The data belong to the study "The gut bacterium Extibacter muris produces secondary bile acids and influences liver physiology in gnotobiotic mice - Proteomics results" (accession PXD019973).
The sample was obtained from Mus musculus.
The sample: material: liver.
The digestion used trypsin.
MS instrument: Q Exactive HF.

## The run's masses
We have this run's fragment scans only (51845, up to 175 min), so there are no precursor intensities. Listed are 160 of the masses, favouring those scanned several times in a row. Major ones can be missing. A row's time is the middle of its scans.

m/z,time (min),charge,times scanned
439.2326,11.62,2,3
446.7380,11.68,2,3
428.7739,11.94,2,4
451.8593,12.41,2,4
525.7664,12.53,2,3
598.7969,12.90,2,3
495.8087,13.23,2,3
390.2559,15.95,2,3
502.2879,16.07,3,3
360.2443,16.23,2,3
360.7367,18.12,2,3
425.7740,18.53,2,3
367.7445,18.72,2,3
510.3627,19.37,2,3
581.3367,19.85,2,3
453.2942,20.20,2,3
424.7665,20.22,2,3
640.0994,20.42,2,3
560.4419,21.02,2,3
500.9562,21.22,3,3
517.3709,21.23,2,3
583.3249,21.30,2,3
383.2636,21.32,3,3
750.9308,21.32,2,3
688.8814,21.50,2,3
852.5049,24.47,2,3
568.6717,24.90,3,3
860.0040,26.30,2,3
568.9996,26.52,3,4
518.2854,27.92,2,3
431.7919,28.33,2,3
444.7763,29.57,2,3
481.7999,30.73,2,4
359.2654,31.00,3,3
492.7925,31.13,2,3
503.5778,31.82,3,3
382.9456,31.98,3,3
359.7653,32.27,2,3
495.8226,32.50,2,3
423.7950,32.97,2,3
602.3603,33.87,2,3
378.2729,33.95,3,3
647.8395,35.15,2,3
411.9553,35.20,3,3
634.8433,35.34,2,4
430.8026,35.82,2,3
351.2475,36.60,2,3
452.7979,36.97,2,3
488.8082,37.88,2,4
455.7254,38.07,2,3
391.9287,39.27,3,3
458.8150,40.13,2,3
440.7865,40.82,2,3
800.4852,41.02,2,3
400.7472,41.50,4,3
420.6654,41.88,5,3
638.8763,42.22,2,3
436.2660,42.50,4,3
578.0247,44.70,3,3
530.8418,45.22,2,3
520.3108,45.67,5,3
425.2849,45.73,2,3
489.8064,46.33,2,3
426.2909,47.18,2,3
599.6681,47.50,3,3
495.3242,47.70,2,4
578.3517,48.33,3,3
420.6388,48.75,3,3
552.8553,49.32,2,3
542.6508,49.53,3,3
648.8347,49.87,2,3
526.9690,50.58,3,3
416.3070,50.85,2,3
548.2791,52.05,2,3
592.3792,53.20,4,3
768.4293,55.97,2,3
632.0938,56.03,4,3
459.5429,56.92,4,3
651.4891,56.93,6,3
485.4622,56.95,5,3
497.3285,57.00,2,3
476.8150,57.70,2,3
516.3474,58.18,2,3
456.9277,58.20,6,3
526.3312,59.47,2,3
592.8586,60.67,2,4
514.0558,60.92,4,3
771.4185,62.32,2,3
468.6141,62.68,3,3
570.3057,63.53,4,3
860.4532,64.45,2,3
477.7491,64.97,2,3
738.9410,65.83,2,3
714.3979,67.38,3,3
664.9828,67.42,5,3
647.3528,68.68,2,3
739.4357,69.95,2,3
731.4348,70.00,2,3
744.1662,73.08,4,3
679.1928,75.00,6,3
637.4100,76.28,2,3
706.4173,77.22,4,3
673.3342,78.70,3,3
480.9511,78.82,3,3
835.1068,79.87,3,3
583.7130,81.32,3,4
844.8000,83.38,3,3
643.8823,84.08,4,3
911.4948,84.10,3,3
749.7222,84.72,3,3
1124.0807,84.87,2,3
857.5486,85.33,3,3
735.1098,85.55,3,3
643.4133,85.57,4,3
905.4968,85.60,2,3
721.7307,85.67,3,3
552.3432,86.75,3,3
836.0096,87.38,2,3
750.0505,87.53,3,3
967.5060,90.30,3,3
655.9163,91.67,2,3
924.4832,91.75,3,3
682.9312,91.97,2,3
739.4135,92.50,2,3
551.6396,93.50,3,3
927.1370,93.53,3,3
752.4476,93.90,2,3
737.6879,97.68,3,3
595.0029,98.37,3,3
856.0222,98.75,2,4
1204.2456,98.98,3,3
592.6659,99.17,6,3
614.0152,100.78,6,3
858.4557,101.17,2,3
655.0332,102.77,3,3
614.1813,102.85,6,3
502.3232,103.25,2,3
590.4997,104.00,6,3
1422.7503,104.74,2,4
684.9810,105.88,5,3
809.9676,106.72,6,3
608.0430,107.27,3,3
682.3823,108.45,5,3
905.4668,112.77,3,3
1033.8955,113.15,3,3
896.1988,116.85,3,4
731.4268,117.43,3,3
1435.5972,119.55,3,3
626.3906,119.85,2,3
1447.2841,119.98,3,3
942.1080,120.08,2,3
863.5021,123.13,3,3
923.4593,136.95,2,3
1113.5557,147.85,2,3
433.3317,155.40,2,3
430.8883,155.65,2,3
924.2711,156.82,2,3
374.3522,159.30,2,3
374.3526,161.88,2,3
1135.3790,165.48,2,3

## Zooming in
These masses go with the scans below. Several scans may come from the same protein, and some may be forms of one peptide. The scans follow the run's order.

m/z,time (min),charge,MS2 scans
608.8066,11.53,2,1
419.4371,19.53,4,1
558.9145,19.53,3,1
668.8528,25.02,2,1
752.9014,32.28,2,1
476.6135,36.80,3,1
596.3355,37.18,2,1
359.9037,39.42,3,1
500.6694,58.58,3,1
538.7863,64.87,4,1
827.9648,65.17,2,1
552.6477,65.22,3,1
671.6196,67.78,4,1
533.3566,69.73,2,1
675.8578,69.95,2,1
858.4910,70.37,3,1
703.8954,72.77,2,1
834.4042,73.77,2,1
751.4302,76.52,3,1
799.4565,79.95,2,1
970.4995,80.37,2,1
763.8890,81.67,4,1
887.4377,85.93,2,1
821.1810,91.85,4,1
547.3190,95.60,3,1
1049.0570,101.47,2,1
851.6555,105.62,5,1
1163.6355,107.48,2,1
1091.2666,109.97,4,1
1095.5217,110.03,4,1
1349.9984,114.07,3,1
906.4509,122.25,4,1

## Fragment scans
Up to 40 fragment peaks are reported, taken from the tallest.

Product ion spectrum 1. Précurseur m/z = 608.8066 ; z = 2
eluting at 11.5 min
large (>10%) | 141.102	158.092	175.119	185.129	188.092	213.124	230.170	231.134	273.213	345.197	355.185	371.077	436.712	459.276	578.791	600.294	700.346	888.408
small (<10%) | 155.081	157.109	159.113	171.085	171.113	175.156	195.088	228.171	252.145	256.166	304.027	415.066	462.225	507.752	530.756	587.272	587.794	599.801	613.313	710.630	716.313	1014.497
Suggested sequence: [TMT6plex]-DRESMGHR, probability 0.95
Protein: Heterogeneous nuclear ribonucleoprotein F (Hnrnpf, Q9Z2X1)
Marked peaks:
* 157.109 = y_1-H2O
* 158.092 = y_1-NH3
* 175.119 = y_1
* 230.170 = whole tag
* 345.197 = b_1
* 436.712 = y_7++
* 587.272 = y_5
* 599.801 = precursor-H2O++
* 600.294 = precursor-NH3++
* 613.313 = b_3-NH3
* 700.346 = b_4-NH3
* 716.313 = y_6
* 888.408 = b_6-NH3

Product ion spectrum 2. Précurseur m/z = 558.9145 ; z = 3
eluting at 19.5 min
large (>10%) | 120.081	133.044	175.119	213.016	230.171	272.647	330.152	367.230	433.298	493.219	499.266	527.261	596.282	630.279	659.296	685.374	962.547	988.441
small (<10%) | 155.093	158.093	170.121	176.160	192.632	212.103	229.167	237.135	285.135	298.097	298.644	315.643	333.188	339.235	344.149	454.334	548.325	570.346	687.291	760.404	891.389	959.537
Suggested sequence: [TMT6plex]-HC[Carbamidomethyl]C[Carbamidomethyl]PGGFHC[Carbamidomethyl]SAR, probability 0.99
Protein: Progranulin (Grn, P28798)
Marked peaks:
* 120.081 = Imm-F
* 133.044 = Imm-C(cam)
* 158.093 = y_1-NH3
* 175.119 = y_1
* 212.103 = internal PGG
* 230.171 = whole tag
* 315.643 = y_5++
* 330.152 = y_9+++
* 333.188 = y_3
* 339.235 = a_1
* 344.149 = b_3++
* 367.230 = b_1
* 493.219 = y_4
* 499.266 = a_2
* 527.261 = b_2
* 630.279 = y_5
* 659.296 = a_3
* 687.291 = b_3
* 891.389 = y_8
* 988.441 = y_9

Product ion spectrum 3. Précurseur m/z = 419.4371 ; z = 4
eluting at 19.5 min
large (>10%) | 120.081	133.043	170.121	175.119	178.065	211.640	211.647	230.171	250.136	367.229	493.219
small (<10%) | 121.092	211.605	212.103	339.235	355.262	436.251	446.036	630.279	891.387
Same neutral mass as scan 2, at another charge and at about the same time. Recurring here: that scan's b_1, y_1, y_4, y_5 and y_8.
Suggested sequence: [TMT6plex]-HC[Carbamidomethyl]C[Carbamidomethyl]PGGFHC[Carbamidomethyl]SAR, probability 0.90
Protein: Progranulin (Grn, P28798)
Marked peaks:
* 120.081 = Imm-F
* 133.043 = Imm-C(cam)
* 175.119 = y_1
* 212.103 = internal PGG
* 230.171 = whole tag
* 339.235 = a_1
* 367.229 = b_1
* 493.219 = y_4
* 630.279 = y_5
* 891.387 = y_8

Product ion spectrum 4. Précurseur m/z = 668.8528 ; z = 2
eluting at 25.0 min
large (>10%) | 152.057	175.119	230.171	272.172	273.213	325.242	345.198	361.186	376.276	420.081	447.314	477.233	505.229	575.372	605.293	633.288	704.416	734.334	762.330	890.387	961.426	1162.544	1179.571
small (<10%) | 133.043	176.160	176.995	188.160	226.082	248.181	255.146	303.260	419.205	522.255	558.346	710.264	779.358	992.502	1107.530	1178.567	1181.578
Suggested sequence: [TMT6plex]-DC[Carbamidomethyl]QEQAK[TMT6plex], probability 0.99
Protein: Nucleoprotein TPR (Tpr, F6ZDS4)
Marked peaks:
* 133.043 = Imm-C(cam)
* 230.171 = whole tag
* 345.198 = b_1
* 376.276 = y_1
* 447.314 = y_2
* 477.233 = a_2
* 505.229 = b_2
* 558.346 = y_3-NH3
* 575.372 = y_3
* 605.293 = a_3
* 633.288 = b_3
* 704.416 = y_4
* 734.334 = a_4
* 762.330 = b_4
* 890.387 = b_5
* 961.426 = b_6
* 992.502 = y_6

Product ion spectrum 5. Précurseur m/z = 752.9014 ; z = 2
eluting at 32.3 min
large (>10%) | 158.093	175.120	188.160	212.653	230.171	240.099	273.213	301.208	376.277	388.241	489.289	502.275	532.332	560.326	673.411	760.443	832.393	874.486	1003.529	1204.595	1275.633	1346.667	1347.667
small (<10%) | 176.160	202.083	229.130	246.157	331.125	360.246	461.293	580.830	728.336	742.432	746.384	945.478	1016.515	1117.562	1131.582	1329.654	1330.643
Suggested sequence: [TMT6plex]-ASTALSNEQQAR, probability 0.99
Protein: Nucleoprotein TPR (Tpr, F6ZDS4)
Marked peaks:
* 158.093 = y_1-NH3
* 175.120 = y_1
* 202.083 = internal SN
* 229.130 = y_2-NH3
* 230.171 = whole tag
* 246.157 = y_2
* 273.213 = a_1
* 301.208 = b_1
* 331.125 = internal SNE
* 360.246 = a_2
* 388.241 = b_2
* 461.293 = a_3
* 489.289 = b_3
* 502.275 = y_4
* 532.332 = a_4
* 560.326 = b_4
* 673.411 = b_5
* 728.336 = y_6-NH3
* 742.432 = b_6-H2O
* 760.443 = b_6
* 832.393 = y_7
* 874.486 = b_7
* 945.478 = y_8
* 1003.529 = b_8
* 1016.515 = y_9
* 1117.562 = y_10
* 1131.582 = b_9
* 1204.595 = y_11

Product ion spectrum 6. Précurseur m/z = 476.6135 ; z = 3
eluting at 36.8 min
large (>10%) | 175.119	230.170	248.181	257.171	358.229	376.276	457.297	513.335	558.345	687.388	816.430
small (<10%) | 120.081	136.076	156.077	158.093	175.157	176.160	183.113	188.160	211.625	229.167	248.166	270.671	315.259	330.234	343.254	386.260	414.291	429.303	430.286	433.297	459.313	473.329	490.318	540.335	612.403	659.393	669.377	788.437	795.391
Suggested sequence: [TMT6plex]-QVTEEVHK[TMT6plex], probability 0.99
Protein: Nucleoprotein TPR (Tpr, F6ZDS4)
Marked peaks:
* 230.170 = whole tag
* 257.171 = y_2++
* 330.234 = a_1
* 358.229 = b_1
* 376.276 = y_1
* 429.303 = a_2
* 457.297 = b_2
* 513.335 = y_2
* 540.335 = b_3-H2O
* 558.345 = b_3
* 612.403 = y_3
* 659.393 = a_4
* 669.377 = b_4-H2O
* 687.388 = b_4
* 788.437 = a_5
* 816.430 = b_5

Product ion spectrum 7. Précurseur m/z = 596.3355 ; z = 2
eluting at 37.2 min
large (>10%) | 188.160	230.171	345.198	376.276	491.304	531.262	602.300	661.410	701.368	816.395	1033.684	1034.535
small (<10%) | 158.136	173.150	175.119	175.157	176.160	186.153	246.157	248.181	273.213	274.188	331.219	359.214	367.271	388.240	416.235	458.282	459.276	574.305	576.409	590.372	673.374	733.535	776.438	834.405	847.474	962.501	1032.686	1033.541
Suggested sequence: [TMT6plex]-DADAVDK[TMT6plex], probability 0.99
Protein: Protein S100 (S100a1, Q91V77)
Marked peaks:
* 230.171 = whole tag
* 345.198 = b_1
* 376.276 = y_1
* 388.240 = a_2
* 416.235 = b_2
* 491.304 = y_2
* 531.262 = b_3
* 574.305 = a_4
* 590.372 = y_3
* 602.300 = b_4
* 661.410 = y_4
* 673.374 = a_5
* 701.368 = b_5
* 776.438 = y_5
* 816.395 = b_6
* 847.474 = y_6

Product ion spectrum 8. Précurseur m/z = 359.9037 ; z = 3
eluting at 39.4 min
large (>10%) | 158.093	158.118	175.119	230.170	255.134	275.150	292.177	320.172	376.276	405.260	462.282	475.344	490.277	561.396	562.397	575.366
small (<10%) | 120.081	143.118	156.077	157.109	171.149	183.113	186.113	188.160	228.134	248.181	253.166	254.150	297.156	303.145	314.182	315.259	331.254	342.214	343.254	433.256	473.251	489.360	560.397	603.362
Suggested sequence: RYIGIVK[TMT6plex], probability 0.99
Protein: Heterogeneous nuclear ribonucleoprotein F (Hnrnpf, Q9Z2X1)
Marked peaks:
* 230.170 = whole tag
* 292.177 = a_2
* 303.145 = b_2-NH3
* 320.172 = b_2
* 376.276 = y_1
* 405.260 = a_3
* 433.256 = b_3
* 462.282 = a_4
* 473.251 = b_4-NH3
* 475.344 = y_2
* 490.277 = b_4
* 575.366 = a_5
* 603.362 = b_5

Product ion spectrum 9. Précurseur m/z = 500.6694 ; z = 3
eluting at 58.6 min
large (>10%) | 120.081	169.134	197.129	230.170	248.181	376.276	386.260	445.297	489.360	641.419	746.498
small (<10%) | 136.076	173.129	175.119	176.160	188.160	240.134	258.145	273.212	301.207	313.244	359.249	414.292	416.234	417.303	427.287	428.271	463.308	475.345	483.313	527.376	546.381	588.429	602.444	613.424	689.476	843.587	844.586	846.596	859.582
Suggested sequence: SK[TMT6plex]PVLGSIIK[TMT6plex], probability 0.99
Protein: Phenylalanine-4-hydroxylase (Pah, P16331)
Marked peaks:
* 169.134 = internal PV-CO
* 197.129 = internal PV
* 230.170 = whole tag
* 240.134 = internal LGS-H2O
* 258.145 = internal LGS
* 359.249 = y_1-NH3
* 376.276 = y_1
* 417.303 = a_2
* 427.287 = b_2-H2O
* 428.271 = b_2-NH3
* 445.297 = b_2
* 489.360 = y_2
* 602.444 = y_3
* 613.424 = a_4
* 641.419 = b_4
* 689.476 = y_4
* 746.498 = y_5
* 859.582 = y_6

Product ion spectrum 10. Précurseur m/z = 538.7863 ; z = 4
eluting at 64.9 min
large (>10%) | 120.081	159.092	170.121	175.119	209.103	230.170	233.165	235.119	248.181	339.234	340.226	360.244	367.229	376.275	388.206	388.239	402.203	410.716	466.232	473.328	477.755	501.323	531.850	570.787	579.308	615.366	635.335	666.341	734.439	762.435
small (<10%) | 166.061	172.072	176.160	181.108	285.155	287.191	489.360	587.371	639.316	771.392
Suggested sequence: [TMT6plex]-GTINFLHADC[Carbamidomethyl]DK[TMT6plex]FR, probability 0.90
Protein: Endoplasmic reticulum resident protein 44 (Erp44, Q9D1Q6)
Marked peaks:
* 120.081 = Imm-F
* 175.119 = y_1
* 181.108 = internal HA-CO
* 209.103 = internal HA
* 230.170 = whole tag
* 287.191 = b_1
* 340.226 = y_3++
* 360.244 = a_2
* 388.239 = b_2
* 473.328 = a_3
* 477.755 = y_5++
* 501.323 = b_3
* 570.787 = y_7++
* 587.371 = a_4
* 615.366 = b_4
* 639.316 = y_8++
* 734.439 = a_5
* 762.435 = b_5

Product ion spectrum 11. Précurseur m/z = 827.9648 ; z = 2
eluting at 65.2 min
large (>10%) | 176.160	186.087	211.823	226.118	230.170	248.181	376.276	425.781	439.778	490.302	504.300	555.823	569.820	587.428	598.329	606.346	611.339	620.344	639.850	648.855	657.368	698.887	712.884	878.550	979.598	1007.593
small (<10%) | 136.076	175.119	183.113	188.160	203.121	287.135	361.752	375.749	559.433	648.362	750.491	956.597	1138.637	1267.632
Suggested sequence: [TMT6plex]-K[TMT6plex]YQEMTGQVL, probability 0.99
Protein: Thyroid hormone-inducible hepatic protein (Thrsp, Q62264)
Marked peaks:
* 136.076 = Imm-Y
* 230.170 = whole tag
* 287.135 = internal TGQ
* 559.433 = a_1
* 569.820 = b_5++
* 587.428 = b_1
* 611.339 = b_6-H2O++
* 620.344 = b_6++
* 639.850 = b_7-H2O++
* 648.855 = b_7++
* 712.884 = b_8++
* 750.491 = b_2
* 878.550 = b_3
* 979.598 = a_4
* 1007.593 = b_4
* 1138.637 = b_5

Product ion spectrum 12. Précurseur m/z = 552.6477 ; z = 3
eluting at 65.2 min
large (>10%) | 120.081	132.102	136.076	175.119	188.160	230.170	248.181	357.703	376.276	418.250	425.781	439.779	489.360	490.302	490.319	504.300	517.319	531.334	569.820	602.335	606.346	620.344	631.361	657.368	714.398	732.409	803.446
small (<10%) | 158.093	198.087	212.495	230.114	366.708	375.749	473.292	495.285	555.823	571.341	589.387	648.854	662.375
Suggested sequence: [TMT6plex]-K[TMT6plex]YQEMTGQVL picked at isotope +1, probability 0.95
Protein: Thyroid hormone-inducible hepatic protein (Thrsp, Q62264)
Marked peaks:
* 132.102 = y_1
* 136.076 = Imm-Y
* 230.170 = whole tag
* 375.749 = b_2++
* 439.779 = b_3++
* 504.300 = b_4++
* 569.820 = b_5++
* 620.344 = b_6++
* 648.854 = b_7++

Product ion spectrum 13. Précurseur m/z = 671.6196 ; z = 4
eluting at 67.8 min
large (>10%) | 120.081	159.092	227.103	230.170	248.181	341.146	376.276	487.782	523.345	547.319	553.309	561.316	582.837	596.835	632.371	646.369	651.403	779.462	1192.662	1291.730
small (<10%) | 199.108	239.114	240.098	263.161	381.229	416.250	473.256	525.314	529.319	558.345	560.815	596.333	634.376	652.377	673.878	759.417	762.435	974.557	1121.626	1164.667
Suggested sequence: [TMT6plex]-EK[TMT6plex]EEFAVPENSSVQQFK[TMT6plex], probability 0.99
Protein: Ubiquilin-1 (Ubqln1, Q8R317)
Marked peaks:
* 120.081 = Imm-F
* 199.108 = internal PE-CO
* 227.103 = internal PE
* 230.170 = whole tag
* 341.146 = internal PEN
* 376.276 = y_1
* 487.782 = b_4++
* 523.345 = y_2
* 561.316 = b_5++
* 596.835 = b_6++
* 634.376 = y_3-NH3
* 646.369 = b_7++
* 651.403 = y_3
* 759.417 = b_9++
* 762.435 = y_4-NH3
* 779.462 = y_4
* 974.557 = b_4
* 1121.626 = b_5
* 1164.667 = a_6
* 1192.662 = b_6
* 1291.730 = b_7

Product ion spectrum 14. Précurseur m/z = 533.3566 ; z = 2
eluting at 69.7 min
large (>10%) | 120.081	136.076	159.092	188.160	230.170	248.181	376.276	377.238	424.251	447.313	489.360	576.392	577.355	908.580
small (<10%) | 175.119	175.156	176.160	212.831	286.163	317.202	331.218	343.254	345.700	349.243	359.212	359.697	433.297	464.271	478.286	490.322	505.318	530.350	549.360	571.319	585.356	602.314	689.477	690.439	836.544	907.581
Suggested sequence: unidentified

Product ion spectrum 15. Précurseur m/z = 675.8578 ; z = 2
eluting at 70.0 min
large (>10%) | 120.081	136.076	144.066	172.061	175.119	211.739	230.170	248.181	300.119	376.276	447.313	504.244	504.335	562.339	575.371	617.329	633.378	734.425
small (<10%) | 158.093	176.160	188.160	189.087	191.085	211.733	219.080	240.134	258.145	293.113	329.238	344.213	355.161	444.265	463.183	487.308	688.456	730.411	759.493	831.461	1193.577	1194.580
Suggested sequence: [TMT6plex]-NC[Carbamidomethyl]LLTVMDR, probability 0.90
Protein: Thyroid hormone-inducible hepatic protein (Thrsp, Q62264)
Marked peaks:
* 158.093 = y_1-NH3
* 175.119 = y_1
* 230.170 = whole tag
* 344.213 = b_1
* 504.244 = b_2
* 617.329 = b_3
* 730.411 = b_4
* 831.461 = b_5

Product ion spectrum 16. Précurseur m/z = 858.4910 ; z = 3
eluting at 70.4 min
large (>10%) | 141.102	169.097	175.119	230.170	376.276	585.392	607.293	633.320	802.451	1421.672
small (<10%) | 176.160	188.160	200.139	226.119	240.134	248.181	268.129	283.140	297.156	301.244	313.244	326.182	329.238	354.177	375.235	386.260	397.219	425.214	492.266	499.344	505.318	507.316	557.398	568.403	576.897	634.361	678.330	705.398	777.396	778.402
Suggested sequence: NLK[TMT6plex]PIK[TMT6plex]PMQFLGDEETVR, probability 0.80
Protein: Phosphoglycerate mutase 1 (Pgam1, Q9DBJ1), if the peptide is right
Marked peaks:
* 175.119 = y_1
* 200.139 = a_2
* 230.170 = whole tag
* 375.235 = y_3
* 557.398 = a_3
* 576.897 = b_6++
* 585.392 = b_3
* 633.320 = y_5
* 1421.672 = y_12

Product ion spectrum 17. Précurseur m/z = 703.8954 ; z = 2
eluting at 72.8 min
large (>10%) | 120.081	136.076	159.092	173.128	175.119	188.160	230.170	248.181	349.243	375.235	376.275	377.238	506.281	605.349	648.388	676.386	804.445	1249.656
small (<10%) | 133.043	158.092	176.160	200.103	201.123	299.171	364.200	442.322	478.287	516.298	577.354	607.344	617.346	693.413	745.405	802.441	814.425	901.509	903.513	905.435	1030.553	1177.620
Suggested sequence: [TMT6plex]-FEVAQVESLR, probability 0.99
Protein: Nucleoprotein TPR (Tpr, F6ZDS4)
Marked peaks:
* 120.081 = Imm-F
* 158.092 = y_1-NH3
* 173.128 = internal SL-CO
* 175.119 = y_1
* 200.103 = internal AQ
* 201.123 = internal SL
* 230.170 = whole tag
* 299.171 = internal VAQ
* 349.243 = a_1
* 375.235 = y_3
* 377.238 = b_1
* 478.287 = a_2
* 506.281 = b_2
* 577.354 = a_3
* 605.349 = b_3
* 648.388 = a_4
* 676.386 = b_4
* 802.441 = y_7
* 804.445 = b_5
* 901.509 = y_8
* 903.513 = b_6
* 1030.553 = y_9

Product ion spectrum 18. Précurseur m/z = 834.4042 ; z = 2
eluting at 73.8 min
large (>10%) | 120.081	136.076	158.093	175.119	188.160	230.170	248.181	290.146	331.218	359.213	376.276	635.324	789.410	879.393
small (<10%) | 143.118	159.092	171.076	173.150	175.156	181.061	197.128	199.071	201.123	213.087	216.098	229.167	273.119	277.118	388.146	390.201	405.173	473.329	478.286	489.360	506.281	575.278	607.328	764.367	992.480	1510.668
Suggested sequence: [TMT6plex]-EFEEDLTGIDDR, probability 0.99
Protein: Retinol-binding protein 1 (Rbp1, Q00915)
Marked peaks:
* 120.081 = Imm-F
* 158.093 = y_1-NH3
* 175.119 = y_1
* 230.170 = whole tag
* 273.119 = y_2-NH3
* 277.118 = internal FE
* 290.146 = y_2
* 331.218 = a_1
* 359.213 = b_1
* 388.146 = y_3-NH3
* 405.173 = y_3
* 478.286 = a_2
* 506.281 = b_2
* 575.278 = y_5
* 607.328 = a_3
* 635.324 = b_3
* 764.367 = b_4
* 789.410 = y_7
* 879.393 = b_5
* 992.480 = b_6

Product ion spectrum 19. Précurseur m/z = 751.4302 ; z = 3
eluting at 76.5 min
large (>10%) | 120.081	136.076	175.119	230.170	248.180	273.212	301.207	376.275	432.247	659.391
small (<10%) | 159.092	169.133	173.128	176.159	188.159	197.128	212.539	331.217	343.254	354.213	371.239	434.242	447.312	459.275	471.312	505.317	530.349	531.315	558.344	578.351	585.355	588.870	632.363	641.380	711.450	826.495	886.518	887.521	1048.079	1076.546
Suggested sequence: [TMT6plex]-AMVTSLEDSLNK[TMT6plex]EK[TMT6plex], probability 0.99
Protein: Nucleoprotein TPR (Tpr, F6ZDS4)
Marked peaks:
* 230.170 = whole tag
* 273.212 = a_1
* 301.207 = b_1
* 376.275 = y_1
* 432.247 = b_2
* 505.317 = y_2
* 531.315 = b_3
* 588.870 = y_6++
* 632.363 = b_4
* 1076.546 = b_8

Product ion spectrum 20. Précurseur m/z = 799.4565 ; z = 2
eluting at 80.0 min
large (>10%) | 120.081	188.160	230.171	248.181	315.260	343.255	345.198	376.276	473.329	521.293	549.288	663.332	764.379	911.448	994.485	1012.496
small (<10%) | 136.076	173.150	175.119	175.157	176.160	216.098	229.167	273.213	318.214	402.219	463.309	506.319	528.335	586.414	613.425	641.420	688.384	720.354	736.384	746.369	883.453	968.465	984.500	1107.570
Suggested sequence: [TMT6plex]-IYWSDLSQK[TMT6plex], probability 0.30
Protein: Low-density lipoprotein receptor (Ldlr, P35951), if the peptide is right
Marked peaks:
* 136.076 = Imm-Y
* 230.171 = whole tag
* 315.260 = a_1
* 343.255 = b_1
* 376.276 = y_1
* 506.319 = b_2

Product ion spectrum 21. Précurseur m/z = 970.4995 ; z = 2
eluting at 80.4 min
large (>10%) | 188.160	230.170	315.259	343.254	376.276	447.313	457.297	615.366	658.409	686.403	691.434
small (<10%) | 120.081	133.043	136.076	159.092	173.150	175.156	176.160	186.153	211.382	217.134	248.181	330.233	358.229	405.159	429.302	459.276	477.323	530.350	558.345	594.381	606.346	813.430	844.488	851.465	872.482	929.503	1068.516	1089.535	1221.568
Suggested sequence: [TMT6plex]-LNTGAWGC[Carbamidomethyl]C[Carbamidomethyl]PFAK[TMT6plex], probability 0.99
Protein: Progranulin (Grn, P28798)
Marked peaks:
* 120.081 = Imm-F
* 133.043 = Imm-C(cam)
* 159.092 = Imm-W
* 230.170 = whole tag
* 315.259 = a_1
* 343.254 = b_1
* 376.276 = y_1
* 405.159 = internal C[Carbamidomethyl]PF
* 429.302 = a_2
* 447.313 = y_2
* 457.297 = b_2
* 530.350 = a_3
* 558.345 = b_3
* 594.381 = y_3
* 615.366 = b_4
* 658.409 = a_5
* 686.403 = b_5
* 691.434 = y_4
* 844.488 = a_6
* 851.465 = y_5
* 872.482 = b_6
* 929.503 = b_7
* 1068.516 = y_7
* 1089.535 = b_8

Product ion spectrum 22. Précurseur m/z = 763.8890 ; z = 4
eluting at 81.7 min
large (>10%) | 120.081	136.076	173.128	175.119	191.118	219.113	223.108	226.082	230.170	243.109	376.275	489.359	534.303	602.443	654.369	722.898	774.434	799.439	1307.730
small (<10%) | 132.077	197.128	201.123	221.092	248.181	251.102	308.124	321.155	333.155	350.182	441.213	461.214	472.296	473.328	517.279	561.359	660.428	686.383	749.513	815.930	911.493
Suggested sequence: FANQILSYGAELDADHPGFK[TMT6plex]DPVYR, probability 0.90
Protein: Phenylalanine-4-hydroxylase (Pah, P16331)
Marked peaks:
* 120.081 = Imm-F
* 136.076 = Imm-Y
* 173.128 = internal LS-CO
* 175.119 = y_1
* 191.118 = a_2
* 197.128 = internal PV
* 201.123 = internal LS
* 219.113 = b_2
* 221.092 = internal YG
* 223.108 = internal SY-CO
* 230.170 = whole tag
* 243.109 = internal NQ
* 251.102 = internal SY
* 308.124 = internal SYG
* 321.155 = y_2-NH3
* 333.155 = b_3
* 461.214 = b_4
* 517.279 = y_4-NH3
* 534.303 = y_4
* 654.369 = y_9++
* 722.898 = y_10++
* 774.434 = internal PGFK[TMT6plex]D
* 815.930 = y_12++
* 1307.730 = y_9

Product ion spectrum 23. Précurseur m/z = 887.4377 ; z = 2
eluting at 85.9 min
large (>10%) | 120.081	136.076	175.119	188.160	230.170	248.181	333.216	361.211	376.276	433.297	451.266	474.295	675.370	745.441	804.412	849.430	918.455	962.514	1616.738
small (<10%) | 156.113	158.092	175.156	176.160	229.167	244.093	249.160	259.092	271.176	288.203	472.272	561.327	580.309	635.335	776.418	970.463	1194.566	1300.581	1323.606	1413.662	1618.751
Suggested sequence: [TMT6plex]-MLSNENFEEYLR, probability 0.99
Protein: Retinol-binding protein 1 (Rbp1, Q00915)
Marked peaks:
* 120.081 = Imm-F
* 136.076 = Imm-Y
* 158.092 = y_1-NH3
* 175.119 = y_1
* 230.170 = whole tag
* 244.093 = internal NE
* 259.092 = internal EE
* 271.176 = y_2-NH3
* 288.203 = y_2
* 333.216 = a_1
* 361.211 = b_1
* 451.266 = y_3
* 474.295 = b_2
* 561.327 = b_3
* 580.309 = y_4
* 675.370 = b_4
* 776.418 = a_5
* 804.412 = b_5
* 918.455 = b_6
* 970.463 = y_7
* 1194.566 = b_8
* 1300.581 = y_10
* 1323.606 = b_9
* 1413.662 = y_11

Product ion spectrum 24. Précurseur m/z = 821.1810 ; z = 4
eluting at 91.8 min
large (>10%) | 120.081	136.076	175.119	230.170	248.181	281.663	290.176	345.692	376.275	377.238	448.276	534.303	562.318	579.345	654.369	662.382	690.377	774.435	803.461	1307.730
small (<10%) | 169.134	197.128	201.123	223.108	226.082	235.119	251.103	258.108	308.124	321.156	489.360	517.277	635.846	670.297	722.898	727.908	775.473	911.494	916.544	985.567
Compared with scan 22, this peptide measures about 229.17 Da heavier. Shared peaks include scan 22's y_1, y_4, y_9, y_9++ and y_10++. Shifted by that mass: scan 22's b_2 to 448.276, b_3 to 562.318, b_4 to 690.377.
Suggested sequence: [TMT6plex]-FANQILSYGAELDADHPGFK[TMT6plex]DPVYR, probability 0.90
Protein: Phenylalanine-4-hydroxylase (Pah, P16331)
Marked peaks:
* 120.081 = Imm-F
* 136.076 = Imm-Y
* 169.134 = internal PV-CO
* 175.119 = y_1
* 197.128 = internal PV
* 201.123 = internal LS
* 223.108 = internal SY-CO
* 230.170 = whole tag
* 235.119 = internal HP
* 251.103 = internal SY
* 258.108 = internal GAE
* 308.124 = internal SYG
* 321.156 = y_2-NH3
* 377.238 = b_1
* 448.276 = b_2
* 517.277 = y_4-NH3
* 534.303 = y_4
* 562.318 = b_3
* 654.369 = y_9++
* 662.382 = a_4
* 690.377 = b_4
* 722.898 = y_10++
* 774.435 = internal PGFK[TMT6plex]D
* 803.461 = b_5
* 916.544 = b_6
* 985.567 = b_7-H2O
* 1307.730 = y_9

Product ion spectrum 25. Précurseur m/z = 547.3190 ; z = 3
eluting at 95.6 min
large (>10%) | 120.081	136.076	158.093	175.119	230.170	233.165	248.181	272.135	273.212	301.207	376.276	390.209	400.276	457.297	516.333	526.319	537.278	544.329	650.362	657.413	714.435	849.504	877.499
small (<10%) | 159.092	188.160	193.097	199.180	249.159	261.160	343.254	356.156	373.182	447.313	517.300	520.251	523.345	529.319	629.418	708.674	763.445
Suggested sequence: [TMT6plex]-AVGSIGYLLFTNR, probability 0.99
Protein: Low-density lipoprotein receptor (Ldlr, P35951)
Marked peaks:
* 120.081 = Imm-F
* 136.076 = Imm-Y
* 158.093 = y_1-NH3
* 175.119 = y_1
* 230.170 = whole tag
* 233.165 = internal LF-CO
* 261.160 = internal LF
* 272.135 = y_2-NH3
* 273.212 = a_1
* 301.207 = b_1
* 373.182 = y_3-NH3
* 390.209 = y_3
* 400.276 = b_2
* 457.297 = b_3
* 516.333 = a_4
* 520.251 = y_4-NH3
* 526.319 = b_4-H2O
* 537.278 = y_4
* 544.329 = b_4
* 629.418 = a_5
* 650.362 = y_5
* 657.413 = b_5
* 714.435 = b_6
* 763.445 = y_6
* 849.504 = a_7
* 877.499 = b_7

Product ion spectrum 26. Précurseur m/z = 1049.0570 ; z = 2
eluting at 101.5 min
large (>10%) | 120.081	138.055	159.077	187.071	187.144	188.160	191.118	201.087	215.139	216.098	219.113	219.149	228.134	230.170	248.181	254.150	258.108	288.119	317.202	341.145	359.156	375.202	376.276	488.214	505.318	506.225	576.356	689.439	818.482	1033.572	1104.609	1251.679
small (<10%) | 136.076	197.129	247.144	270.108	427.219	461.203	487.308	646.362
Suggested sequence: ITGEAFVQFASQELAEK[TMT6plex], probability 0.99
Protein: Heterogeneous nuclear ribonucleoprotein F (Hnrnpf, Q9Z2X1)
Marked peaks:
* 120.081 = Imm-F
* 159.077 = internal TG
* 187.071 = internal GE
* 187.144 = a_2
* 191.118 = internal AF-CO
* 197.129 = b_2-H2O
* 201.087 = internal EA
* 215.139 = b_2
* 216.098 = internal SQ
* 219.113 = internal AF
* 219.149 = internal FV-CO
* 228.134 = internal VQ
* 230.170 = whole tag
* 247.144 = internal FV
* 254.150 = b_3-H2O
* 258.108 = internal QE
* 270.108 = internal TGE-H2O
* 288.119 = internal TGE
* 359.156 = internal TGEA
* 375.202 = internal FVQ
* 376.276 = y_1
* 487.308 = y_2-H2O
* 505.318 = y_2
* 576.356 = y_3
* 689.439 = y_4
* 818.482 = y_5
* 1033.572 = y_7
* 1104.609 = y_8
* 1251.679 = y_9

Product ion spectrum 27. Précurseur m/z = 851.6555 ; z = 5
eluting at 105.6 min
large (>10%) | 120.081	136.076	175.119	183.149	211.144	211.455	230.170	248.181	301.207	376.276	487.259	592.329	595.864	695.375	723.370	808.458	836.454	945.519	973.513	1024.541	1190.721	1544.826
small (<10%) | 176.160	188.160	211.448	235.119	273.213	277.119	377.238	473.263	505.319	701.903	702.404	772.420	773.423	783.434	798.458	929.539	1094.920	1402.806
Suggested sequence: [TMT6plex]-FSQMLHPIFEEASDVIK[TMT6plex]EEYPDK[TMT6plex]NQVVFAR, probability 0.90
Protein: Endoplasmic reticulum resident protein 44 (Erp44, Q9D1Q6)
Marked peaks:
* 120.081 = Imm-F
* 136.076 = Imm-Y
* 175.119 = y_1
* 183.149 = internal PI-CO
* 211.144 = internal PI
* 230.170 = whole tag
* 235.119 = internal HP
* 277.119 = internal FE
* 377.238 = b_1
* 487.259 = b_6++
* 592.329 = b_3
* 595.864 = y_8++
* 695.375 = a_4
* 701.903 = y_10++
* 702.404 = y_10++ isotope
* 723.370 = b_4
* 783.434 = y_11++
* 798.458 = y_16+++
* 808.458 = a_5
* 836.454 = b_5
* 945.519 = a_6
* 973.513 = b_6
* 1024.541 = y_22+++
* 1190.721 = y_8
* 1402.806 = y_10

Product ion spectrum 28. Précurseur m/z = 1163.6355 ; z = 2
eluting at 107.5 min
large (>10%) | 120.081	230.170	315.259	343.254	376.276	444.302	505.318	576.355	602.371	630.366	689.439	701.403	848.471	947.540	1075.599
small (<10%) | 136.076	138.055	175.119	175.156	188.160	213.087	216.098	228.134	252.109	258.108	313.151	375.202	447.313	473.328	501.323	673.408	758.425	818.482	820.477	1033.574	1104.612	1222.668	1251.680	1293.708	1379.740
Relative to scan 26, this peptide measures about 229.16 Da heavier. Shared peaks include scan 26's y_1, y_2, y_3, y_4, y_5, y_7, y_8 and y_9. Moved by the same mass: scan 26's b_2 to 444.302.
Suggested sequence: [TMT6plex]-ITGEAFVQFASQELAEK[TMT6plex], probability 0.99
Protein: Heterogeneous nuclear ribonucleoprotein F (Hnrnpf, Q9Z2X1)
Marked peaks:
* 120.081 = Imm-F
* 216.098 = internal SQ
* 228.134 = internal VQ
* 230.170 = whole tag
* 258.108 = internal QE
* 315.259 = a_1
* 343.254 = b_1
* 375.202 = internal FVQ
* 376.276 = y_1
* 444.302 = b_2
* 473.328 = a_3
* 501.323 = b_3
* 505.318 = y_2
* 576.355 = y_3
* 602.371 = a_4
* 630.366 = b_4
* 673.408 = a_5
* 689.439 = y_4
* 701.403 = b_5
* 818.482 = y_5
* 820.477 = a_6
* 848.471 = b_6
* 947.540 = b_7
* 1033.574 = y_7
* 1075.599 = b_8
* 1104.612 = y_8
* 1222.668 = b_9
* 1251.680 = y_9
* 1293.708 = b_10
* 1379.740 = y_10

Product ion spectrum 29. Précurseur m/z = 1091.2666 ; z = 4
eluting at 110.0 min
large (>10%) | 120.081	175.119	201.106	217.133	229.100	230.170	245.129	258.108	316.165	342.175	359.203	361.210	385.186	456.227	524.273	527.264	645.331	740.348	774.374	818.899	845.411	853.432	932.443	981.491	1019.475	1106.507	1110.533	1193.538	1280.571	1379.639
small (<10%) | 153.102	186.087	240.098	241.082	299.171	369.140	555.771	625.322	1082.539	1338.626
Suggested sequence: [TMT6plex]-MYTDIQEPMLNAAQEQFGGNPFASLVSSSSSAEGTQPSR, probability 0.99
Protein: Ubiquilin-1 (Ubqln1, Q8R317)
Marked peaks:
* 120.081 = Imm-F
* 175.119 = y_1
* 186.087 = internal NA
* 201.106 = internal PM-CO
* 217.133 = internal PF-CO
* 229.100 = internal PM
* 230.170 = whole tag
* 240.098 = internal QE-H2O
* 245.129 = internal PF
* 258.108 = internal QE
* 299.171 = internal LNA
* 316.165 = internal PFA
* 342.175 = y_3-NH3
* 359.203 = y_3
* 361.210 = b_1
* 456.227 = internal PMLN
* 524.273 = b_2
* 527.264 = internal PMLNA
* 625.322 = b_3
* 645.331 = y_6
* 740.348 = b_4
* 774.374 = y_7
* 845.411 = y_8
* 853.432 = b_5
* 932.443 = y_9
* 981.491 = b_6
* 1019.475 = y_10
* 1082.539 = a_7
* 1106.507 = y_11
* 1110.533 = b_7
* 1193.538 = y_12
* 1280.571 = y_13
* 1338.626 = b_9
* 1379.639 = y_14

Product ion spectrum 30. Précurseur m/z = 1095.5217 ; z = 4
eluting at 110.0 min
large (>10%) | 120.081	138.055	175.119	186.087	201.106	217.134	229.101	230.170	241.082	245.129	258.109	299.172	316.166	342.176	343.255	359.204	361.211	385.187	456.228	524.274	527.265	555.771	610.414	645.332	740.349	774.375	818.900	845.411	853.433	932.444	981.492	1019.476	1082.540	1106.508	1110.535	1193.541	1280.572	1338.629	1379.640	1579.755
Suggested sequence: [TMT6plex]-MYTDIQEPMLNAAQEQFGGNP[Oxidation]FASLVSSSSSAEGTQPSR picked at isotope +1, probability 0.95
Protein: Ubiquilin-1 (Ubqln1, Q8R317)
Marked peaks:
* 120.081 = Imm-F
* 175.119 = y_1
* 186.087 = internal NA
* 201.106 = internal PM-CO
* 229.101 = internal PM
* 230.170 = whole tag
* 258.109 = internal QE
* 299.172 = internal LNA
* 342.176 = y_3-NH3
* 359.204 = y_3
* 361.211 = b_1
* 456.228 = internal PMLN
* 524.274 = b_2
* 527.265 = internal PMLNA
* 645.332 = y_6
* 740.349 = b_4
* 774.375 = y_7
* 845.411 = y_8
* 853.433 = b_5
* 932.444 = y_9
* 981.492 = b_6
* 1019.476 = y_10
* 1082.540 = a_7
* 1106.508 = y_11
* 1110.535 = b_7
* 1193.541 = y_12
* 1280.572 = y_13
* 1338.629 = b_9
* 1379.640 = y_14
* 1579.755 = y_16

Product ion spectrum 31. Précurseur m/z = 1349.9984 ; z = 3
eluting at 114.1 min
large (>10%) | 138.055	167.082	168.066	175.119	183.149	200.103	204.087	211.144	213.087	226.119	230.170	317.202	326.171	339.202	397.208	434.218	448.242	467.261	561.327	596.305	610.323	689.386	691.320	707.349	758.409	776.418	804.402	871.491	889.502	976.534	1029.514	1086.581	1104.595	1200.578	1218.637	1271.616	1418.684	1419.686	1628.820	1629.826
Suggested sequence: [TMT6plex]-SMLQSLSQNPDLAAQMMLNN[Deamidated]PLFAGNPQLQEQMR picked at isotope +2, probability 0.40 / [TMT6plex]-SMLQSLSQNPDLAAQMMLN[Deamidated]NPLFAGNPQLQEQMR picked at isotope +2, probability 0.30 / [TMT6plex]-SMLQSLSQNPDLAAQ[Deamidated]MMLNNPLFAGNPQLQEQMR picked at isotope +2, probability 0.10 / [TMT6plex]-SMLQSLSQNPDLAAQMMLNNPLFAGNPQLQEQMR picked at isotope +3, probability 0.05
The 1 Da shift has two readings: isotope or deamidation.
Protein: Ubiquilin-1 (Ubqln1, Q8R317)
Marked peaks (first sequence):
* 175.119 = y_1
* 183.149 = internal PL-CO
* 200.103 = internal AQ
* 211.144 = internal PL
* 213.087 = internal PD
* 226.119 = internal PQ
* 230.170 = whole tag
* 317.202 = b_1
* 326.171 = internal PDL
* 339.202 = internal PQL
* 397.208 = internal PDLA
* 434.218 = y_3
* 448.242 = b_2
* 467.261 = internal PQLQ
* 561.327 = b_3
* 596.305 = internal PQLQE
* 689.386 = b_4
* 691.320 = y_5
* 758.409 = b_5-H2O
* 776.418 = b_5
* 804.402 = y_6
* 871.491 = b_6-H2O
* 889.502 = b_6
* 976.534 = b_7
* 1029.514 = y_8
* 1086.581 = b_8-H2O
* 1104.595 = b_8
* 1200.578 = y_10
* 1218.637 = b_9
* 1271.616 = y_11
* 1418.684 = y_12
* 1419.686 = y_12 isotope
* 1628.820 = y_14
* 1629.826 = y_14 isotope

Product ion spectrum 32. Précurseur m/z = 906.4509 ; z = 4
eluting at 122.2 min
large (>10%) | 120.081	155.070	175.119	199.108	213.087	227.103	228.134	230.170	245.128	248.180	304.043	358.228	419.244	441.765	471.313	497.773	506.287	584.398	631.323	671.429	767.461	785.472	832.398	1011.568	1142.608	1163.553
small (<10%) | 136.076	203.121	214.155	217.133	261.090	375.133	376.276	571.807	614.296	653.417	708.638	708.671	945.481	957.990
Suggested sequence: [TMT6plex]-QLLSNPEMMVQIMENPFVQSMLSNPDLMR picked at isotope +1, probability 0.80
Protein: Ubiquilin-1 (Ubqln1, Q8R317), if the peptide is right
Marked peaks:
* 120.081 = Imm-F
* 175.119 = y_1
* 199.108 = internal PE-CO
* 213.087 = internal PD
* 217.133 = internal PF-CO
* 227.103 = internal PE
* 228.134 = internal VQ
* 230.170 = whole tag
* 245.128 = internal PF
* 261.090 = internal EM
* 358.228 = b_1
* 375.133 = internal MEN
* 419.244 = y_3
* 471.313 = b_2
* 584.398 = b_3
* 614.296 = y_5-NH3
* 631.323 = y_5
* 653.417 = b_4-H2O
* 671.429 = b_4
* 767.461 = b_5-H2O
* 785.472 = b_5
* 832.398 = y_7
* 945.481 = y_8
* 1011.568 = b_7
* 1142.608 = b_8
* 1163.553 = y_10

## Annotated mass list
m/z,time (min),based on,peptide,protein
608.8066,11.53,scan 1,[TMT6plex]-DRESMGHR,Hnrnpf
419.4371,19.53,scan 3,[TMT6plex]-HC[Carbamidomethyl]C[Carbamidomethyl]PGGFHC[Carbamidomethyl]SAR,Grn
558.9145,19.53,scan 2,[TMT6plex]-HC[Carbamidomethyl]C[Carbamidomethyl]PGGFHC[Carbamidomethyl]SAR,Grn
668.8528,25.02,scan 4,[TMT6plex]-DC[Carbamidomethyl]QEQAK[TMT6plex],Tpr
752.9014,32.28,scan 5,[TMT6plex]-ASTALSNEQQAR,Tpr
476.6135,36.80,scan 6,[TMT6plex]-QVTEEVHK[TMT6plex],Tpr
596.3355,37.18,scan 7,[TMT6plex]-DADAVDK[TMT6plex],S100a1
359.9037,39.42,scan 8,RYIGIVK[TMT6plex],Hnrnpf
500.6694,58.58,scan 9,SK[TMT6plex]PVLGSIIK[TMT6plex],Pah
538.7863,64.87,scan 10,[TMT6plex]-GTINFLHADC[Carbamidomethyl]DK[TMT6plex]FR,Erp44
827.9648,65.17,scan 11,[TMT6plex]-K[TMT6plex]YQEMTGQVL,Thrsp
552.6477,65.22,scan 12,[TMT6plex]-K[TMT6plex]YQEMTGQVL picked at isotope +1,Thrsp
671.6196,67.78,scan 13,[TMT6plex]-EK[TMT6plex]EEFAVPENSSVQQFK[TMT6plex],Ubqln1
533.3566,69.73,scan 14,unlabelled,-
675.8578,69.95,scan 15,[TMT6plex]-NC[Carbamidomethyl]LLTVMDR,Thrsp
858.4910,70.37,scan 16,NLK[TMT6plex]PIK[TMT6plex]PMQFLGDEETVR (uncertain),"Pgam1, if the peptide is right"
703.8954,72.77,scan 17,[TMT6plex]-FEVAQVESLR,Tpr
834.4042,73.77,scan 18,[TMT6plex]-EFEEDLTGIDDR,Rbp1
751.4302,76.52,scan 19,[TMT6plex]-AMVTSLEDSLNK[TMT6plex]EK[TMT6plex],Tpr
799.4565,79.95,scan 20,[TMT6plex]-IYWSDLSQK[TMT6plex] (only a guess),"Ldlr, if the peptide is right"
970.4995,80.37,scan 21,[TMT6plex]-LNTGAWGC[Carbamidomethyl]C[Carbamidomethyl]PFAK[TMT6plex],Grn
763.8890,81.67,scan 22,FANQILSYGAELDADHPGFK[TMT6plex]DPVYR,Pah
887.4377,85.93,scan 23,[TMT6plex]-MLSNENFEEYLR,Rbp1
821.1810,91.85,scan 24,[TMT6plex]-FANQILSYGAELDADHPGFK[TMT6plex]DPVYR,Pah
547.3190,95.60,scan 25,[TMT6plex]-AVGSIGYLLFTNR,Ldlr
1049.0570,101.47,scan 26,ITGEAFVQFASQELAEK[TMT6plex],Hnrnpf
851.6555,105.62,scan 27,[TMT6plex]-FSQMLHPIFEEASDVIK[TMT6plex]EEYPDK[TMT6plex]NQVVFAR,Erp44
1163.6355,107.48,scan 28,[TMT6plex]-ITGEAFVQFASQELAEK[TMT6plex],Hnrnpf
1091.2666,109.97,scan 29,[TMT6plex]-MYTDIQEPMLNAAQEQFGGNPFASLVSSSSSAEGTQPSR,Ubqln1
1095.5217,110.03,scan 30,[TMT6plex]-MYTDIQEPMLNAAQEQFGGNP[Oxidation]FASLVSSSSSAEGTQPSR picked at isotope +1,Ubqln1
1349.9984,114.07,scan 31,[TMT6plex]-SMLQSLSQNPDLAAQMMLNN[Deamidated]PLFAGNPQLQEQMR picked at isotope +2 (uncertain),Ubqln1
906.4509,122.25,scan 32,[TMT6plex]-QLLSNPEMMVQIMENPFVQSMLSNPDLMR picked at isotope +1 (uncertain),"Ubqln1, if the peptide is right"

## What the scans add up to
- Scans 1, 8, 26 and 28: 3 peptides of Heterogeneous nuclear ribonucleoprotein F (Hnrnpf, Q9Z2X1). These scans cover residues 74-81, 151-167 and 218-224 of its 415 residues.
- Scans 2, 3 and 21: 2 peptides of Progranulin (Grn, P28798). These scans cover residues 297-309 and 553-564 of its 589 residues.
- Scans 4, 5, 6, 17 and 19: 5 peptides of Nucleoprotein TPR (Tpr, F6ZDS4). These scans cover residues 1041-1062, 1128-1139, 1141-1147 and 1288-1297 of its 2431 residues.
- Scans 9, 22 and 24: 2 peptides of Phenylalanine-4-hydroxylase (Pah, P16331). These scans cover residues 87-96 and 131-155 of its 453 residues.
- Scans 10 and 27: 2 peptides of Endoplasmic reticulum resident protein 44 (Erp44, Q9D1Q6). These scans cover residues 60-89 and 292-305 of its 406 residues.
- Scans 11, 12 and 15: 2 peptides of Thyroid hormone-inducible hepatic protein (Thrsp, Q62264). These scans cover residues 11-19 and 141-150 of its 150 residues.
- Scans 13, 29, 30 and 31: 3 peptides of Ubiquilin-1 (Ubqln1, Q8R317). These scans cover residues 37-53, 266-304 and 396-429 of its 582 residues. Scan 32 may belong here too.
- Scans 18 and 23: 2 peptides of Retinol-binding protein 1 (Rbp1, Q00915). These scans cover residues 11-22 and 70-81 of its 135 residues.